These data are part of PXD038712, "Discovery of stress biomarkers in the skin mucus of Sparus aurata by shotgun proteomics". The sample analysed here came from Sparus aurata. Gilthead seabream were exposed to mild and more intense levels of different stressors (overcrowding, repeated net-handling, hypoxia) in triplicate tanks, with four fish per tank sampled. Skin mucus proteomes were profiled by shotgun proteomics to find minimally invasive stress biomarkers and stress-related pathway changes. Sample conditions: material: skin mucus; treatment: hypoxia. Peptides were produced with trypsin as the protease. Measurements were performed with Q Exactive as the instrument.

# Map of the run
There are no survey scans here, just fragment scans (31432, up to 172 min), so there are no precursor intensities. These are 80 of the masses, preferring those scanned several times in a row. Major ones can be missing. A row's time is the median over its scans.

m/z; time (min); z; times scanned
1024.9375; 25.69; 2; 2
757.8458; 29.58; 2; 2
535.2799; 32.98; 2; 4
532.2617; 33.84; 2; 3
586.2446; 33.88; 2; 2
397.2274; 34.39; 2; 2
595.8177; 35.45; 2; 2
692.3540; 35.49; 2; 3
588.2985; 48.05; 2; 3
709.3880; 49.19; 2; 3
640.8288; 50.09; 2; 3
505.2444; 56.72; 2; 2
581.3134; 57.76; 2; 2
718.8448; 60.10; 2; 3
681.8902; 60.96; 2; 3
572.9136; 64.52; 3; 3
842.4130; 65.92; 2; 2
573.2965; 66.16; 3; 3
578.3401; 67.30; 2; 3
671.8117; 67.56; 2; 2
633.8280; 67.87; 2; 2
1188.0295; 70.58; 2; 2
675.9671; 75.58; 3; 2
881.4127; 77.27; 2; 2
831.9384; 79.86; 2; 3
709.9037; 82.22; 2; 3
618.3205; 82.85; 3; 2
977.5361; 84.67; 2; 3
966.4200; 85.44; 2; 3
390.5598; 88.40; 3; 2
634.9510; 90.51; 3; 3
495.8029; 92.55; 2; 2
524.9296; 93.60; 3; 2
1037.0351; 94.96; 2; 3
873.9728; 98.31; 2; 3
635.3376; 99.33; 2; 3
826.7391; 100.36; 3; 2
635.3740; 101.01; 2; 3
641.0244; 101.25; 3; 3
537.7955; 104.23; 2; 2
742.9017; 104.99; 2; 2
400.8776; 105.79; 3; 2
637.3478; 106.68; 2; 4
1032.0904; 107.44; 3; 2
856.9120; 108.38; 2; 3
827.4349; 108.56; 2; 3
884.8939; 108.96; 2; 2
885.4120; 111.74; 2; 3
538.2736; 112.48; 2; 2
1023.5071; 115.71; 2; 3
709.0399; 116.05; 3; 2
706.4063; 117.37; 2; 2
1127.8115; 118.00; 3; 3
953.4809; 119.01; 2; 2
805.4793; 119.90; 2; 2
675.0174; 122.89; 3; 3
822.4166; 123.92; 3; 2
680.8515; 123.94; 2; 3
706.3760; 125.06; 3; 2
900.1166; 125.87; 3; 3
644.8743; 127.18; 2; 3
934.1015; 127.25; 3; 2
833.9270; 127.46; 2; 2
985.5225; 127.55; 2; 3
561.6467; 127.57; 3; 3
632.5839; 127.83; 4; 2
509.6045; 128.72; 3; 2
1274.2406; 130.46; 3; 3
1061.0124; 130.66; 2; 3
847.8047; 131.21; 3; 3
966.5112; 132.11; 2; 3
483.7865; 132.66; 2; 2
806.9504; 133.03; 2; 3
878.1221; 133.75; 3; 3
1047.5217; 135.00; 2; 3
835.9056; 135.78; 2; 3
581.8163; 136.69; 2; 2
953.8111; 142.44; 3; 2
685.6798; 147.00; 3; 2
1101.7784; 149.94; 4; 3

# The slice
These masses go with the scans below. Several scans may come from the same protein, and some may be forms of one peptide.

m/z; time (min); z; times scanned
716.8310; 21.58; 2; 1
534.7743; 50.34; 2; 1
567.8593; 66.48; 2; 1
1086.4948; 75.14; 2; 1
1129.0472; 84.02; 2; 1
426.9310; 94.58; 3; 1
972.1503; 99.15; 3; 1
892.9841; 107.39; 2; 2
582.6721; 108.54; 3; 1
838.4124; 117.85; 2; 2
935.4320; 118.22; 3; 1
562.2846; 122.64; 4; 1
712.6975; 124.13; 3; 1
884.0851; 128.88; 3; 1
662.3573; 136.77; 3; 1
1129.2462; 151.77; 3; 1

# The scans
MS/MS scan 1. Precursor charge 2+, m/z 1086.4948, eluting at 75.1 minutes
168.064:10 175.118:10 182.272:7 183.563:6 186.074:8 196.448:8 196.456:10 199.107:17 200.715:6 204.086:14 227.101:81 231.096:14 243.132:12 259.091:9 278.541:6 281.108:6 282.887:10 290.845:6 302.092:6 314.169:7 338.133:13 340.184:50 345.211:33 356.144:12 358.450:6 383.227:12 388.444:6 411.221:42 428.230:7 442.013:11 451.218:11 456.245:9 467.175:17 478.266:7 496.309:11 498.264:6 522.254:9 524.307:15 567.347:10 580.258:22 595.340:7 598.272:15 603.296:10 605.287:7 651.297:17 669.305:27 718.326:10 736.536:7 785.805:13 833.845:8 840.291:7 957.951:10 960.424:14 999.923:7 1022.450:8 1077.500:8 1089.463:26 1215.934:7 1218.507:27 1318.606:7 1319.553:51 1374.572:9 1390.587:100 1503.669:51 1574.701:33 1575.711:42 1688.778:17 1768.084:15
Fragment matches: y3 +PTK at 345.211 | y5 +EE at 603.296 | y6 +D at 718.326 | y8 +NQ at 960.424 | y9 +E at 1089.463 | y10 +E at 1218.507 | y11 +T at 1319.553 | y12 +A at 1390.587 | y13 +I at 1503.669 | y14 +A at 1574.701 | b2 +EE at 259.091 | b3 +P at 356.144 | b5 +EL at 598.272 | b6 +A at 669.305 | y4-H2O at 456.245 | b3-H2O at 338.133 | b4-H2O at 467.175 | b5-H2O at 580.258 | b6-H2O at 651.297 | a2 at 231.096 | internal PT at 199.107 | internal EP at 227.101 | internal EL at 243.132 | internal ELA at 314.169 | internal PEL at 340.184 | internal PELA at 411.221 | internal PELAI at 524.307 | internal PELAIA at 595.340 | y14 M+1 at 1575.711
Interpretation: EEPELAIATEENQDEEPTK
Posterior probability: 99%

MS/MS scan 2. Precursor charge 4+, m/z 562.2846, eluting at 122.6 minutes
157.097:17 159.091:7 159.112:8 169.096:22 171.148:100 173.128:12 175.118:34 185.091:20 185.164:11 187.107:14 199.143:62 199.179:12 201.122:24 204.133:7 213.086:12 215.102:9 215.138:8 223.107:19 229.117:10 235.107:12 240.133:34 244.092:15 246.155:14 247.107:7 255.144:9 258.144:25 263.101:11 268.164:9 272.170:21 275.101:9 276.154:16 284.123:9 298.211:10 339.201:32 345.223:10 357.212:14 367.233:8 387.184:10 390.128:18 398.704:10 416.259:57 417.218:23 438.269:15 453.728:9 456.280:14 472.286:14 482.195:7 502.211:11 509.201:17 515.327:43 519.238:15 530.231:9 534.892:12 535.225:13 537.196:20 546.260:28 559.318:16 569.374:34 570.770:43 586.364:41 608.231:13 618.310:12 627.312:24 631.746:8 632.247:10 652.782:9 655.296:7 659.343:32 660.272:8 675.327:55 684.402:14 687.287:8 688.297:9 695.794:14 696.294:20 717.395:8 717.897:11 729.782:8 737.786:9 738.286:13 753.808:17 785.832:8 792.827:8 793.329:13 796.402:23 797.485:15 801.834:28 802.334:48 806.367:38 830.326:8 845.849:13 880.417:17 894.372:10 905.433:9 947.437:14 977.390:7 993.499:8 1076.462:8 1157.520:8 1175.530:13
Fragment matches: y1 +R at 175.118 | y4 +GGQ at 417.218 | y5 +E at 546.260 | y6 +I at 659.343 | y7 +H at 796.402 | y7++ at 398.704 | y10++ +SEQ at 570.770 | y11++ +L at 627.312 | b7 at 880.417 | b8 +L at 993.499 | y8-H2O++ at 453.728 | y11-H2O++ at 618.310 | b3-NH3 at 339.201
Interpretation: VKQDFFDLLSEQHIEGGQR
Posterior probability: 90%

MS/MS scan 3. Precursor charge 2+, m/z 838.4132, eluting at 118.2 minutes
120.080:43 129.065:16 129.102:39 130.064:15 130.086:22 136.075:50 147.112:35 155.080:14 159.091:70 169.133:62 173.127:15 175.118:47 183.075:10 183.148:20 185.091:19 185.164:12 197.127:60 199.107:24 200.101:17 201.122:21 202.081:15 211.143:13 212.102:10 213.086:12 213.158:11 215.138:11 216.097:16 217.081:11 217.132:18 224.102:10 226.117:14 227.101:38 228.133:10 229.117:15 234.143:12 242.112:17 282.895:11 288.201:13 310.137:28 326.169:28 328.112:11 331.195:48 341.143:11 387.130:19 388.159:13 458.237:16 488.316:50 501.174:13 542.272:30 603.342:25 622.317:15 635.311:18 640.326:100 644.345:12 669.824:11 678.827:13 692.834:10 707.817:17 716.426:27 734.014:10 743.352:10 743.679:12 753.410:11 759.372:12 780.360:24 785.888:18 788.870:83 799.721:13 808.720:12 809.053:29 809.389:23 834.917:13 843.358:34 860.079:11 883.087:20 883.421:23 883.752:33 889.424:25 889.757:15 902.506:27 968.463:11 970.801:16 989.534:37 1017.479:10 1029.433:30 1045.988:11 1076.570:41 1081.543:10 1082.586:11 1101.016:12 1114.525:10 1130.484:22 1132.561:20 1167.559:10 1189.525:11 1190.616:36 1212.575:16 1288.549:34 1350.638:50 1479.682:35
Fragment matches: y1 +R at 175.118 | y2 +I at 288.201 | y4 +TV at 488.316 | y5 +D at 603.342 | y6 +L at 716.426 | y7 +W at 902.506 | y8 +S at 989.534 | y9 +S at 1076.570 | y10 +N at 1190.616 | y11 +C(+57.02) at 1350.638 | y12 +E at 1479.682 | y13++ +P at 788.870 | b2 +VP at 197.127 | b3 +E at 326.169 | y13-NH3++ at 780.360 | a2 at 169.133 | internal PEC(+57.02) at 387.130 | internal PEC(+57.02)N at 501.174 | immonium W at 159.091
Interpretation: VPEC(+57.02)NSSWLDTVIR
Posterior probability: 99%
Probable second peptide in the scan: NSWGTTWGEDGYFR (2+), giving b2 at 202.081 | b3 at 388.159 | y4 at 542.272 | y7 at 843.358 | y8 at 1029.433 | y9 at 1130.484 | y11 at 1288.549

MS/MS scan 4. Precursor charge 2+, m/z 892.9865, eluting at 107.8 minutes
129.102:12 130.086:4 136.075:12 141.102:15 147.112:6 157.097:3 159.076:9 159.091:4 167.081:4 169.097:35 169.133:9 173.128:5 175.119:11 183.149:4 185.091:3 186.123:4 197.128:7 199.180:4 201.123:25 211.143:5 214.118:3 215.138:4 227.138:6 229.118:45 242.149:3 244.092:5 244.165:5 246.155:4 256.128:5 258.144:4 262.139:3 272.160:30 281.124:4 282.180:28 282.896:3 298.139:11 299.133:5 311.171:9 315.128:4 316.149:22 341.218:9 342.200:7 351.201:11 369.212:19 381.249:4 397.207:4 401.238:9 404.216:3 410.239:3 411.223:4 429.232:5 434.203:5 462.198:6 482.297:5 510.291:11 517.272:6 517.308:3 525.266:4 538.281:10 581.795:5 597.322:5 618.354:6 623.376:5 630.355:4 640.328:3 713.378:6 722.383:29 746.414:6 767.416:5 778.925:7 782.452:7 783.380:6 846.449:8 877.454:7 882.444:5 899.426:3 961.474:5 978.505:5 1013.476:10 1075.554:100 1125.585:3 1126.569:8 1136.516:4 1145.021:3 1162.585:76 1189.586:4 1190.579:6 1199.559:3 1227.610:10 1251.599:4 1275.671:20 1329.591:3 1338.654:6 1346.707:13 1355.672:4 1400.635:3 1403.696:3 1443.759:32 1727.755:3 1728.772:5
Fragment matches: y1 +R at 175.119 | y2 +A at 246.155 | y5 +GTI at 517.308 | y6 +T at 618.354 | y7 +Q at 746.414 | y8 +M at 877.454 | y9 +T at 978.505 | y10 +P at 1075.554 | y10++ at 538.281 | y11 +S at 1162.585 | y11++ at 581.795 | y12 +L at 1275.671 | y13 +A at 1346.707 | y14 +P at 1443.759 | y14++ at 722.383 | y15++ +L at 778.925 | b2 +VE at 229.118 | b3 +L at 342.200 | b5 +PA at 510.291 | b6 +L at 623.376 | y9-NH3 at 961.474 | y14-H2O++ at 713.378 | a2 at 201.123 | a5 at 482.297 | internal PA-CO at 141.102 | internal SP-CO at 157.097 | internal TG at 159.076 | internal SP-H2O at 167.081 | internal PA at 169.097 | internal LP-CO at 183.149 | internal SP at 185.091 | internal TI-H2O at 197.128 | internal LP at 211.143 | internal TI at 215.138 | internal ALS at 272.160 | internal LPA at 282.180 | internal PALS at 369.212 | internal ELPA at 411.223 | internal TMQT at 462.198
Interpretation: VELPALSPTMQTGTIAR
Posterior probability: 99%

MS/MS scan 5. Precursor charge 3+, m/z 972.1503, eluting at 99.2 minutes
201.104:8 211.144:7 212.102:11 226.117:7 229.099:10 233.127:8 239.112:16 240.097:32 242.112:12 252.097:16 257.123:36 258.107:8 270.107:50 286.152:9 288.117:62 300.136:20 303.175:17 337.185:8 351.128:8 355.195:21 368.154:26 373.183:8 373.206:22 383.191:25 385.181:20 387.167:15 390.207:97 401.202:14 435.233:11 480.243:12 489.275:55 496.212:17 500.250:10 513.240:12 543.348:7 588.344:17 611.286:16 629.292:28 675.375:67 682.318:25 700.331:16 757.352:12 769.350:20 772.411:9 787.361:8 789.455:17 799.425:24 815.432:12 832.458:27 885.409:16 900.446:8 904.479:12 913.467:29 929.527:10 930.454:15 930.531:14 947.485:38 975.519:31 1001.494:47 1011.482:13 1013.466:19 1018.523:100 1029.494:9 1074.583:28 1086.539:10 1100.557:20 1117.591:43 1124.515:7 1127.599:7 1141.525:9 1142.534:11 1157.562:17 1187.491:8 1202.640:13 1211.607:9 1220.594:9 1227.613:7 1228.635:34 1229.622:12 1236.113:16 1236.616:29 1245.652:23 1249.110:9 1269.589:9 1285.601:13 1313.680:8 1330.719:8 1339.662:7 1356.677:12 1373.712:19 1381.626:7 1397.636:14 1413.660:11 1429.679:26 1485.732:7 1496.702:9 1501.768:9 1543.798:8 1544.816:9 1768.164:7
Fragment matches: y2 +QR at 303.175 | y3 +S at 390.207 | y4 +V at 489.275 | y5 +V at 588.344 | y6 +S at 675.375 | y7 +R(+0.98) at 832.458 | y8 +D at 947.485 | y9 +A at 1018.523 | y10 +V at 1117.591 | y11 +Q at 1245.652 | y12 +Q at 1373.712 | y13 +Q at 1501.768 | b3 +EGT at 288.117 | b4 +L at 401.202 | b6 +PM at 629.292 | b7 +A at 700.331 | b8 +S at 787.361 | b9 +L at 900.446 | b10 +E at 1029.494 | b12 +QQ at 1285.601 | b13 +Q at 1413.660 | y2-NH3 at 286.152 | y3-NH3 at 373.183 | y8-NH3 at 930.454 | y9-NH3 at 1001.494 | y10-NH3 at 1100.557 | y11-NH3 at 1228.635 | y12-NH3 at 1356.677 | y22-NH3++ at 1249.110 | b3-H2O at 270.107 | b4-H2O at 383.191 | b5-H2O at 480.243 | b6-H2O at 611.286 | b7-H2O at 682.318 | b8-H2O at 769.350 | b10-H2O at 1011.482 | a4 at 373.206 | internal PM-CO at 201.104 | internal LP at 211.144 | internal PM at 229.099 | internal EQ-H2O at 240.097 | internal QQ at 257.123 | internal EQ at 258.107 | internal PMA at 300.136 | internal QQQ at 385.181 | internal PMAS at 387.167 | internal PMASL at 500.250 | internal QQQQ at 513.240
Interpretation: EGTLPMASLEQQQQQQVADR(+0.98)SVVSQR
Posterior probability: 90%

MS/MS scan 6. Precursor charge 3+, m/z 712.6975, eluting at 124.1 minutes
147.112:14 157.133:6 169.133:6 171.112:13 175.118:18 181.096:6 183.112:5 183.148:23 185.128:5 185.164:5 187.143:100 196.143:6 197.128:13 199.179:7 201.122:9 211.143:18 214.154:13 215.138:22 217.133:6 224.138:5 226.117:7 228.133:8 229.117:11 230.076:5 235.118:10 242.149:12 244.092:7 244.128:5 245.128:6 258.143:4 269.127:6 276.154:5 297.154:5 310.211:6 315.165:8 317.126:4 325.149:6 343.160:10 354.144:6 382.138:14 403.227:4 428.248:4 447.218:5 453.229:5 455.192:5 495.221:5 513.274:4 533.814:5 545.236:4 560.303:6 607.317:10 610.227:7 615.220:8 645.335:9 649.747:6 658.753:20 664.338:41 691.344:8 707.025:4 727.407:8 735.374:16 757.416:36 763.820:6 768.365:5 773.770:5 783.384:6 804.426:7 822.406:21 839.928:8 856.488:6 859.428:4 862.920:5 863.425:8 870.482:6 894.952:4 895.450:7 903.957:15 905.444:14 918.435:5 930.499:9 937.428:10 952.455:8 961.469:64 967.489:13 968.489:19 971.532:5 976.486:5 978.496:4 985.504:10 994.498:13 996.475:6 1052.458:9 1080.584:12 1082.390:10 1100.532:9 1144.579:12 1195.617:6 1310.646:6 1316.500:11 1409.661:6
Fragment matches: y1 +R at 175.118 | y3 +VE at 403.227 | y5 +GF at 607.317 | y6 +G at 664.338 | y7 +A at 735.374 | y8 +S at 822.406 | y9 +D at 937.428 | y10 +D at 1052.458 | y13 +PFL at 1409.661 | y14++ +R at 783.384 | y15++ +L at 839.928 | y16++ +Q at 903.957 | y17++ +D at 961.469 | b2 +TI at 215.138 | b6 at 727.407 | b8 +PF at 971.532 | y16-H2O++ at 894.952 | y16-NH3++ at 895.450 | y17-H2O++ at 952.455 | b2-H2O at 197.128 | a2 at 187.143 | internal DQLR at 513.274
Interpretation: TIDQLRPFLDDSAGGFVER
Posterior probability: 99%

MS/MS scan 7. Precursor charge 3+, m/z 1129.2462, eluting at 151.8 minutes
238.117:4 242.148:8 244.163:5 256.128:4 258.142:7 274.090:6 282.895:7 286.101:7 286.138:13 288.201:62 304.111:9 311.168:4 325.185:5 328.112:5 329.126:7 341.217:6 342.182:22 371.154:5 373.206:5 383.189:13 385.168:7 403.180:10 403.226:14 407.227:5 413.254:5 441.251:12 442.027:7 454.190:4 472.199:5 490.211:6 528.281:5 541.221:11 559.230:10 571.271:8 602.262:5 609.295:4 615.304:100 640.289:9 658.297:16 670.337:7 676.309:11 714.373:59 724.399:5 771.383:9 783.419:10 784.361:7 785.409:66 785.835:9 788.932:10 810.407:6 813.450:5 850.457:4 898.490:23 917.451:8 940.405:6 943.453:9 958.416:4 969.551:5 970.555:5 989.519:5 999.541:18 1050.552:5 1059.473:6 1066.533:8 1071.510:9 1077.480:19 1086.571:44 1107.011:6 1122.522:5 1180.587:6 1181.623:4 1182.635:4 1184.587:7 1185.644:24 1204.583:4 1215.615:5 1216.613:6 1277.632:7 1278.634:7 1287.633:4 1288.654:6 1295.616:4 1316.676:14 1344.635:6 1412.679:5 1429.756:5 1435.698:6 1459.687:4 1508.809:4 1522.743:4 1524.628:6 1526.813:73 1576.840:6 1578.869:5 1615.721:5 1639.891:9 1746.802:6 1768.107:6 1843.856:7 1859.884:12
Fragment matches: y2 +LR at 288.201 | y3 +D at 403.226 | y5 +PD at 615.304 | y6 +V at 714.373 | y7 +A at 785.409 | y8 +L at 898.490 | y9 +T at 999.541 | y10 +S at 1086.571 | y11 +V at 1185.644 | y12 +M at 1316.676 | y13 +L at 1429.756 | y14 +P at 1526.813 | y15 +L at 1639.891 | b3 +SSE at 304.111 | b4 +V at 403.180 | b5 +S at 490.211 | b7 +SV at 676.309 | b9 +LQ at 917.451 | b10 +C(+57.02) at 1077.480 | b13 +PAV at 1344.635 | b17 at 1746.802 | b18 +L at 1859.884 | y14-H2O at 1508.809 | b3-H2O at 286.101 | b4-H2O at 385.168 | b5-H2O at 472.199 | b6-H2O at 559.230 | b7-H2O at 658.297 | b8-H2O at 771.383 | b10-H2O at 1059.473 | b16-H2O at 1615.721 | internal LQ at 242.148 | internal AVD at 286.138 | internal PDD at 328.112 | internal C(+57.02)PA at 329.126 | internal VLQ at 341.217 | internal PLM at 342.182 | internal VSSV at 373.206 | internal PAVD at 383.189 | internal PLMV at 441.251 | internal PLMVS at 528.281
Interpretation: SSEVSSVLQC(+57.02)PAVDSSLLPLMVSTLAVPDDLR
Posterior probability: 99%

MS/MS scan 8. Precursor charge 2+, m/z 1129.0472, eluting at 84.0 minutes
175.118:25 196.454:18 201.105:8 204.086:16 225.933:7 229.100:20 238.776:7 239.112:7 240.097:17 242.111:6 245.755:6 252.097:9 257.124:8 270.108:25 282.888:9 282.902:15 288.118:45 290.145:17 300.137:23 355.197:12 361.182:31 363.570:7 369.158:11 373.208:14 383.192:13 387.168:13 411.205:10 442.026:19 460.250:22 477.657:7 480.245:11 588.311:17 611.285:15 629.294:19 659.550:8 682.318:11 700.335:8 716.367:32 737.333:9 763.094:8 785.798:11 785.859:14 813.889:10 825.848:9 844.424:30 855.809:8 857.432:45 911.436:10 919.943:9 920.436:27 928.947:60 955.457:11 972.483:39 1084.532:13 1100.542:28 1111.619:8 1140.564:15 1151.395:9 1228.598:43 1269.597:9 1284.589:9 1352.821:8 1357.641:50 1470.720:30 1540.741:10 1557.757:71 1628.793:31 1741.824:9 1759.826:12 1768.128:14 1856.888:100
Compared with scan 5, this peptide measures about 657.35 Da lighter. Recurring here: that scan's b3, b6 and b7. Moved by the same mass: that scan's y9 to 361.182 (y3 here), y10 to 460.250 (y4 here), y11 to 588.311 (y5 here), y12 to 716.367 (y6 here), y13 to 844.424 (y7 here).
Fragment matches: y1 +R at 175.118 | y2 +D at 290.145 | y3 +A at 361.182 | y4 +V at 460.250 | y5 +Q at 588.311 | y6 +Q at 716.367 | y7 +Q at 844.424 | y8 +Q at 972.483 | y9 +Q at 1100.542 | y10 +Q at 1228.598 | y11 +E at 1357.641 | y12 +L at 1470.720 | y13 +S at 1557.757 | y14 +A at 1628.793 | y15 +M at 1759.826 | y16 +P at 1856.888 | y16++ at 928.947 | b3 +EGT at 288.118 | b6 +LPM at 629.294 | b7 +A at 700.335 | y8-NH3 at 955.457 | y13-NH3 at 1540.741 | y15-H2O at 1741.824 | y16-H2O++ at 919.943 | y16-NH3++ at 920.436 | b3-H2O at 270.108 | b4-H2O at 383.192 | b5-H2O at 480.245 | b6-H2O at 611.285 | b7-H2O at 682.318 | internal PM-CO at 201.105 | internal PM at 229.100 | internal QQ at 257.124 | internal PMA at 300.137 | internal PMAS at 387.168
Interpretation: EGTLPMASLEQQQQQQVADR
Posterior probability: 99%

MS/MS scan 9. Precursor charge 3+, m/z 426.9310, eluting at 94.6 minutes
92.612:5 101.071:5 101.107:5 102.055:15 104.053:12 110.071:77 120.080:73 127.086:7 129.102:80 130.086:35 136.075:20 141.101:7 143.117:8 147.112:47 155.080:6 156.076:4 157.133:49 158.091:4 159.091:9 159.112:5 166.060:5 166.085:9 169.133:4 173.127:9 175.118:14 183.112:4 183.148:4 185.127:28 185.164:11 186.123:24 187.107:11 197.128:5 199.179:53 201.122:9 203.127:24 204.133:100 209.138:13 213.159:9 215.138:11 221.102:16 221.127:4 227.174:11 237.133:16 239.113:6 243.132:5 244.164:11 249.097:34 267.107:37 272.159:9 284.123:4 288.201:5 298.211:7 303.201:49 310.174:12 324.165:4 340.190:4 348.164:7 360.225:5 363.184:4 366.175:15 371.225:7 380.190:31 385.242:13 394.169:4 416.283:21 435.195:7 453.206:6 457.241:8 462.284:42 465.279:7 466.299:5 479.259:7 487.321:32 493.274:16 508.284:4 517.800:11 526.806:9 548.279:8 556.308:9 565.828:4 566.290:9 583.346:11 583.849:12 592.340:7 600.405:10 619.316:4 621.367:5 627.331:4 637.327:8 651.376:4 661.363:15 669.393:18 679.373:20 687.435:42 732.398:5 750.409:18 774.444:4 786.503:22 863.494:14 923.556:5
Fragment matches: y1 +K at 147.112 | y2 +G at 204.133 | y3 +V at 303.201 | y4 +L at 416.283 | y5 +A at 487.321 | y5++ at 244.164 | y6 +I at 600.405 | y7 +S at 687.435 | y8 +V at 786.503 | y9 +H at 923.556 | y9++ at 462.284 | y10++ +E at 526.806 | y11++ +L at 583.346 | b2 +LL at 227.174 | b4 +EH at 493.274 | b5 +V at 592.340 | b6 +S at 679.373 | b6++ at 340.190 | b8 +IA at 863.494 | y1-H2O at 129.102 | y1-NH3 at 130.086 | y2-H2O at 186.123 | y2-NH3 at 187.107 | y8-NH3++ at 385.242 | y10-H2O++ at 517.800 | b6-H2O at 661.363 | b7-H2O at 774.444 | a2 at 199.179 | a4 at 465.279 | a6 at 651.376 | internal IA-CO at 157.133 | internal SI-CO at 173.127 | internal SI-H2O at 183.112 | internal IA at 185.127 | internal LV-CO at 185.164 | internal SI at 201.122 | internal HV-CO at 209.138 | internal LV at 213.159 | internal LE-CO at 215.138 | internal HV at 237.133 | internal EH-CO at 239.113 | internal LE at 243.132 | internal EH-H2O at 249.097 | internal EH at 267.107 | internal SIA at 272.159 | internal IAL at 298.211 | internal HVS at 324.165 | internal EHV-H2O at 348.164 | internal EHV at 366.175 | internal VSIA at 371.225 | internal LEH at 380.190 | internal EHVS at 453.206 | internal LEHV at 479.259 | immonium K at 101.107 | immonium E at 102.055 | immonium H at 110.071 | y11++ M+1 at 583.849
Interpretation: LLEHVSIALVGK
Posterior probability: 99%

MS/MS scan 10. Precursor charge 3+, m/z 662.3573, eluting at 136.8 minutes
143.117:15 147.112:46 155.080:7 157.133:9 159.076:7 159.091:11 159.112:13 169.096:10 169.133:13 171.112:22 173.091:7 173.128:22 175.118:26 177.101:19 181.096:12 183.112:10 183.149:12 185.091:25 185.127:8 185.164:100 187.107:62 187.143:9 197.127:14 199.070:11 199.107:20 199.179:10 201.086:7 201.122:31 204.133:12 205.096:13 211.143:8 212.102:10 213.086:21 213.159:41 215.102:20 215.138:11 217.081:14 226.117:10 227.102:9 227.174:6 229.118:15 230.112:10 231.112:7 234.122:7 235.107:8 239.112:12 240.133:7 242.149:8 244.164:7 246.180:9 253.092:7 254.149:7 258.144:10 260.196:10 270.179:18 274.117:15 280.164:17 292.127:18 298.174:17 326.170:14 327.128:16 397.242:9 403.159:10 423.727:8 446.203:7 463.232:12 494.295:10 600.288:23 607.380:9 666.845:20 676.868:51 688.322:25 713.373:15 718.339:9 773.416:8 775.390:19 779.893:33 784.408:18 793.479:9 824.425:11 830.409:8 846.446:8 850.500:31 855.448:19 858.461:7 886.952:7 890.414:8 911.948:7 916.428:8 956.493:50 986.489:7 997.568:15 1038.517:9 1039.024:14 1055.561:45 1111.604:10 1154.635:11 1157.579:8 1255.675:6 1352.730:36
Fragment matches: y1 +K at 147.112 | y2 +G at 204.133 | y4 +C(+57.02)V at 463.232 | y5 +H at 600.288 | y6 +L at 713.373 | y7 +A at 784.408 | y8 +A at 855.448 | y9 +T at 956.493 | y10 +V at 1055.561 | y11 +V at 1154.635 | y12 +T at 1255.675 | y13 +P at 1352.730 | y13++ at 676.868 | y17++ at 886.952 | b2 +VL at 213.159 | b3 +G at 270.179 | y2-NH3 at 187.107 | y4-NH3 at 446.203 | a2 at 185.164 | internal GFS-H2O at 274.117 | internal PTV-H2O at 280.164 | internal GFS at 292.127 | internal PTV at 298.174 | internal PTVV at 397.242
Interpretation: VLGFSEPTVVTAALHC(+57.02)VGK
Posterior probability: 99%

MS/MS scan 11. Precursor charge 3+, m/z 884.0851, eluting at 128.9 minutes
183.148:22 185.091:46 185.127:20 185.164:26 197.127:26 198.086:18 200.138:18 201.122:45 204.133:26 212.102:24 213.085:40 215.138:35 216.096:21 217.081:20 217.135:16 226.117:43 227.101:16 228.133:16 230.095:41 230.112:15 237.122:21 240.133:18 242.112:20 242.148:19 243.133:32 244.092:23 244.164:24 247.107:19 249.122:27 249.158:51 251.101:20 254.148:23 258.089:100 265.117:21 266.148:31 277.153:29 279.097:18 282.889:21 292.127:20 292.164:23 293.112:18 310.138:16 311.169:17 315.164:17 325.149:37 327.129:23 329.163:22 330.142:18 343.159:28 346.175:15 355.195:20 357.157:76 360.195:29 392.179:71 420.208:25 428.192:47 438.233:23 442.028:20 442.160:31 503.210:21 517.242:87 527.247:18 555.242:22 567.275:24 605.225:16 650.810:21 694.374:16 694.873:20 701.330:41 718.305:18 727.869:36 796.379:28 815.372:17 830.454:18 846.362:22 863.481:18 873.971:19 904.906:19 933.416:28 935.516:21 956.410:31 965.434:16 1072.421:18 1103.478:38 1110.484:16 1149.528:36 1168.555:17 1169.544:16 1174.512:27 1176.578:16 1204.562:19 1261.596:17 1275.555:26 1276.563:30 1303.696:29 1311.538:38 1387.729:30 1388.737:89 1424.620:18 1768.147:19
Fragment matches: none made
Interpretation: no peptide assigned

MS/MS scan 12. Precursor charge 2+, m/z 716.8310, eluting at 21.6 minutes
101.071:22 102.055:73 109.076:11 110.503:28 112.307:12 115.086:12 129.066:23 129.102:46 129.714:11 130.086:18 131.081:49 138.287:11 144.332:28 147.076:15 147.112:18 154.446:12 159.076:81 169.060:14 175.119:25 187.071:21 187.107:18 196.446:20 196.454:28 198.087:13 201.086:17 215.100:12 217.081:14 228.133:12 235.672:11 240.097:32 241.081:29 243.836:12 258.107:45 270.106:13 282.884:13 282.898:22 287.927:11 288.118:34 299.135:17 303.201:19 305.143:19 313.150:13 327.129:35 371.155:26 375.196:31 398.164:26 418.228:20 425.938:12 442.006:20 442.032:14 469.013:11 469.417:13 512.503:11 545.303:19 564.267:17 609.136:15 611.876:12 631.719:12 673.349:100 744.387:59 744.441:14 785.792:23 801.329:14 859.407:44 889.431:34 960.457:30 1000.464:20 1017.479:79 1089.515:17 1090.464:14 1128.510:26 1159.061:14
Fragment matches: y1 +K at 147.112 | y3 +GV at 303.201 | y4 +D at 418.228 | y7 +PSA at 673.349 | y8 +A at 744.387 | y9 +D at 859.407 | y10 +T at 960.457 | y11 +G at 1017.479 | b2 +SA at 159.076 | b3 +E at 288.118 | y1-H2O at 129.102 | y1-NH3 at 130.086 | y12-NH3 at 1128.510 | y12-H2O++ at 564.267 | b3-H2O at 270.106 | b4-H2O at 398.164 | a2 at 131.081 | internal DAPS at 371.155 | immonium Q at 101.071 | immonium E at 102.055
Interpretation: SAEQGTDAPSADGVK
Posterior probability: 99%

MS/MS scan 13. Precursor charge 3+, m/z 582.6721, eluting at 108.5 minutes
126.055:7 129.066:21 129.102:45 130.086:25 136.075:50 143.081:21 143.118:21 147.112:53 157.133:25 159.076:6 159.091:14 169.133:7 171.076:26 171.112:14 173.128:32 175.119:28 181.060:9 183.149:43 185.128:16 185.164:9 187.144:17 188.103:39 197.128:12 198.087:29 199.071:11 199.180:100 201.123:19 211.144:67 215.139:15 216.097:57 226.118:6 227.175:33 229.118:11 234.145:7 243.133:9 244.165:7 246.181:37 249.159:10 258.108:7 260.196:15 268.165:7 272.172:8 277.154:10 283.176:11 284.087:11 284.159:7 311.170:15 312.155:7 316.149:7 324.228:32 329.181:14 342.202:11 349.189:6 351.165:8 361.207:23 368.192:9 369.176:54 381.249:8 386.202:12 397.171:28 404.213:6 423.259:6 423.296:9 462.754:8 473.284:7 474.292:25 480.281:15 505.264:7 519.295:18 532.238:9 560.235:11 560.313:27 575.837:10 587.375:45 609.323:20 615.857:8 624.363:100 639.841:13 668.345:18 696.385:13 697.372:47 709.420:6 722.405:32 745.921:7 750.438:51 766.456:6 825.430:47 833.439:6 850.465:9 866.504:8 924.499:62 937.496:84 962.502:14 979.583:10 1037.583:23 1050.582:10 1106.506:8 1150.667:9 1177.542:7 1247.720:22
Fragment matches: y1 +R at 175.119 | y4 +ANL at 473.284 | y5 +S at 560.313 | y6 +H at 697.372 | y6++ at 349.189 | y7 +Q at 825.430 | y8 +V at 924.499 | y8++ at 462.754 | y9 +I at 1037.583 | y9++ at 519.295 | y10 +L at 1150.667 | y10++ at 575.837 | y11 +P at 1247.720 | y11++ at 624.363 | b2 +NT at 216.097 | b3 +L at 329.181 | b4 +G at 386.202 | b7 +IPL at 709.420 | y7-H2O++ at 404.213 | b2-H2O at 198.087 | b2-NH3 at 199.071 | b3-H2O at 311.170 | b3-NH3 at 312.155 | b4-H2O at 368.192 | b4-NH3 at 369.176 | a2 at 188.103 | internal GIP at 268.165 | internal IPL at 324.228 | internal LGIP at 381.249 | internal PLIV at 423.296
Interpretation: NTLGIPLIVQHSANLR
Posterior probability: 99%
Probable second peptide in the scan: LLSQIEGYLK (2+), giving y1 at 147.112 | b2 at 227.175 | y2 at 260.196 | y3 at 423.259 | y4 at 480.281 | y5 at 609.323 | y6 at 722.405 | y7 at 850.465 | y8 at 937.496 | y9 at 1050.582

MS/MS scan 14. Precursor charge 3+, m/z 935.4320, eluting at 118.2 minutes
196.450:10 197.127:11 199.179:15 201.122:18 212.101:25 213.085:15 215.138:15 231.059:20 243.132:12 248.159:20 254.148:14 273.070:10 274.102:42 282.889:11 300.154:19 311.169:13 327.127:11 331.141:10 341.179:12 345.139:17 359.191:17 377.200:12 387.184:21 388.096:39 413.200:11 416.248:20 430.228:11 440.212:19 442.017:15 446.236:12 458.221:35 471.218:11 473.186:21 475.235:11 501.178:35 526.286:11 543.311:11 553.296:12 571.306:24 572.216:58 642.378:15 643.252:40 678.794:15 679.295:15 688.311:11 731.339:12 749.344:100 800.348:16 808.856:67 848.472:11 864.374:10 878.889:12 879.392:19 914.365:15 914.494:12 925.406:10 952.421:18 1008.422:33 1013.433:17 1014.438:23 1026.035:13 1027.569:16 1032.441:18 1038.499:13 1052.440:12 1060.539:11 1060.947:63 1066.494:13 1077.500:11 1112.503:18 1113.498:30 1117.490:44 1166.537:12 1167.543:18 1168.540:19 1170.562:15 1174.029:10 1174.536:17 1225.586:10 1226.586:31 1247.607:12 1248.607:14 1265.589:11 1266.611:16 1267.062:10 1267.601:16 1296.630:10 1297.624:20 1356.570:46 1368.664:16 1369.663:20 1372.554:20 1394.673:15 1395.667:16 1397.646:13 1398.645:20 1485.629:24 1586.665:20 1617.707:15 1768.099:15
Fragment matches: y2 +TK at 248.159 | y3 +E at 377.200 | y7 at 749.344 | y8 +D at 864.374 | y10 +GS at 1008.422 | y13 +PNH at 1356.570 | y13++ at 678.794 | y14 +E at 1485.629 | y15 +T at 1586.665 | y17++ +GL at 878.889 | y18++ +F at 952.421 | y19++ +C(+57.02) at 1032.441 | y20++ +G at 1060.947 | y21++ +L at 1117.490 | y22++ +I at 1174.029 | y24++ +GE at 1267.062 | b5 at 458.221 | b6 +I at 571.306 | y3-H2O at 359.191 | y7-H2O at 731.339 | y20-NH3++ at 1052.440 | b3-H2O at 254.148 | b4-H2O at 311.169 | b5-H2O at 440.212 | b6-H2O at 553.296 | a5 at 430.228 | a6 at 543.311 | internal SGE at 274.102 | internal GEI at 300.154 | internal LGC(+57.02) at 331.141 | internal ASGE at 345.139 | internal SGEI at 387.184 | y13++ M+1 at 679.295 | y17++ M+1 at 879.392 | y22++ M+1 at 1174.536
Interpretation: LASGEILGC(+57.02)FGLTEPNHGSDPSGMETK
Posterior probability: 99%

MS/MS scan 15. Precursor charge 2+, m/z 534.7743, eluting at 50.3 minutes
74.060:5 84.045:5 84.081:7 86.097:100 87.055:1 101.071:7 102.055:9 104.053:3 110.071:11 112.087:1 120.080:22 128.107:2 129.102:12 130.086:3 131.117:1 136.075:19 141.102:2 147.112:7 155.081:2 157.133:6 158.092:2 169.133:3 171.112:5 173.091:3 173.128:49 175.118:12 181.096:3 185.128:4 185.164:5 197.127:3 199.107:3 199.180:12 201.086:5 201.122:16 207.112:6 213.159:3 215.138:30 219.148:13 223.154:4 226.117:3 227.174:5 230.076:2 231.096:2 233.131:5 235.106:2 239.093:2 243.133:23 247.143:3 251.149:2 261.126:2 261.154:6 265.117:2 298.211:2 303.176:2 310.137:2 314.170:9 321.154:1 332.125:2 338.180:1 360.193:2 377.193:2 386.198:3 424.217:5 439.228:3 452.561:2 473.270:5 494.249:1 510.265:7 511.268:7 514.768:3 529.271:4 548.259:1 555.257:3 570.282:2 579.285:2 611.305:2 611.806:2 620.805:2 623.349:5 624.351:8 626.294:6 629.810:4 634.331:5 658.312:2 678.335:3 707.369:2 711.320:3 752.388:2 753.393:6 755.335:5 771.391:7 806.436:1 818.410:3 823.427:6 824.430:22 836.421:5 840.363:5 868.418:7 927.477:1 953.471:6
Fragment matches: y1 +K at 147.112 | y2 +N at 261.154 | y3 +Y at 424.217 | y4 +M at 555.257 | y5 +A at 626.294 | y6 +E at 755.335 | y7 +I at 868.418 | b2 +TV at 201.122 | y1-H2O at 129.102 | y1-NH3 at 130.086 | a1 at 74.060 | a2 at 173.128 | internal IEA at 314.170 | internal EAM at 332.125 | immonium E-H2O at 84.045 | immonium K-NH3 at 84.081 | immonium L/I at 86.097 | immonium N at 87.055 | immonium E at 102.055 | immonium M at 104.053 | immonium Y at 136.075
Interpretation: TVIEAMYNK
Posterior probability: 99%

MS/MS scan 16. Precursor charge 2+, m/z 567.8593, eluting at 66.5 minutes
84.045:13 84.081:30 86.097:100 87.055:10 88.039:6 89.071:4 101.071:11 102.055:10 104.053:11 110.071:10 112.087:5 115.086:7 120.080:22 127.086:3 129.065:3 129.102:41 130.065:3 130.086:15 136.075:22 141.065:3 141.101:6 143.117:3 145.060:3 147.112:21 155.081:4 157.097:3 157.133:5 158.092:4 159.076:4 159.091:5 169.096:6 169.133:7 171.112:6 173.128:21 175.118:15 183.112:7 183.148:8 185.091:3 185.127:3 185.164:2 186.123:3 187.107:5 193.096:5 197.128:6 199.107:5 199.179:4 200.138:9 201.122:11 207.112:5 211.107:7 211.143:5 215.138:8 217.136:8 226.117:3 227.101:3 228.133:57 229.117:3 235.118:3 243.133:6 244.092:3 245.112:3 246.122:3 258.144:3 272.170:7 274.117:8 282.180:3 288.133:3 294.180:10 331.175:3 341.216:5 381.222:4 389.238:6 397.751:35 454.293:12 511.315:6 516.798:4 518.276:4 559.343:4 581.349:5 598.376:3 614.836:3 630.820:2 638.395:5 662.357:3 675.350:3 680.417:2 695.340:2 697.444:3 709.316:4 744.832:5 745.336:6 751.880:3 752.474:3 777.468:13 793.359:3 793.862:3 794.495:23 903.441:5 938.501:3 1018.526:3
Fragment matches: y1 +R at 175.118 | y2 +P at 272.170 | y5 +GIR at 598.376 | y6 +V at 697.444 | y7 +P at 794.495 | y7++ at 397.751 | y8++ +L at 454.293 | y9++ +N at 511.315 | b2 +LN at 228.133 | b3 +L at 341.216 | y1-NH3 at 158.092 | y5-NH3 at 581.349 | y6-NH3 at 680.417 | y7-NH3 at 777.468 | y7-NH3++ at 389.238 | b2-NH3 at 211.107 | a2 at 200.138 | parent-NH3++ at 559.343 | immonium L/I at 86.097 | immonium N at 87.055 | immonium R-NH3 at 112.087
Interpretation: LNLPVGIRPR
Posterior probability: 99%

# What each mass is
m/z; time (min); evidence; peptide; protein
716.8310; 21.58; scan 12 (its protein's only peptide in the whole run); SAEQGTDAPSADGVK; cdk5rap2 (rests on one peptide)
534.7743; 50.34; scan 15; TVIEAMYNK; PPM1A
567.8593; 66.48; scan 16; LNLPVGIRPR; CTPS1
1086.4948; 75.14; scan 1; EEPELAIATEENQDEEPTK; TCERG1
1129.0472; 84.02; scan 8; EGTLPMASLEQQQQQQVADR; RAD21
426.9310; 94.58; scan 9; LLEHVSIALVGK; CTPS1
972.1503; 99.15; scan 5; EGTLPMASLEQQQQQQVADR(+0.98)SVVSQR; RAD21
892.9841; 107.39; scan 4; VELPALSPTMQTGTIAR; DLAT
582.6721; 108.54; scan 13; NTLGIPLIVQHSANLR; VPS13C
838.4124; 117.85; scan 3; VPEC(+57.02)NSSWLDTVIR; DLAT
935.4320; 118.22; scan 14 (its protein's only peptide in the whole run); LASGEILGC(+57.02)FGLTEPNHGSDPSGMETK; GCDH (rests on one peptide)
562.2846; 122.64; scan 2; VKQDFFDLLSEQHIEGGQR; TCERG1
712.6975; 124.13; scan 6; TIDQLRPFLDDSAGGFVER; PRPF3
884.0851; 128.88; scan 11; not assigned; -
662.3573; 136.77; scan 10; VLGFSEPTVVTAALHC(+57.02)VGK; PRPF3
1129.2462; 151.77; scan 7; SSEVSSVLQC(+57.02)PAVDSSLLPLMVSTLAVPDDLR; VPS13C

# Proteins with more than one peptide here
- Scans 1 and 2: 2 peptides of Transcription elongation regulator 1 (TCERG1, A0A671VM59). These scans cover residues 452-470 and 641-659 of its 944 residues.
- Scans 3 and 4: 2 peptides of Acetyltransferase component of pyruvate dehydrogenase complex (DLAT, A0A671VAA6). These scans cover residues 86-102 and 487-500 of its 643 residues.
- Scans 5 and 8: 2 peptides of RAD21 cohesin complex component a (RAD21, A0A671X6B4). These scans cover residues 481-506 of its 639 residues.
- Scans 6 and 10: 2 peptides of U4/U6 small nuclear ribonucleoprotein Prp3 (PRPF3, A0A671WNI9). These scans cover residues 22-40 and 47-65 of its 702 residues.
- Scans 7 and 13: 2 peptides of Vacuolar protein sorting 13 homolog C (VPS13C, A0A671VVB0). These scans cover residues 2163-2178 and 2353-2384 of its 3432 residues.
- Scans 9 and 16: 2 peptides of CTP synthase (CTPS1, A0A671WKC8). These scans cover residues 282-291 and 307-318 of its 601 residues.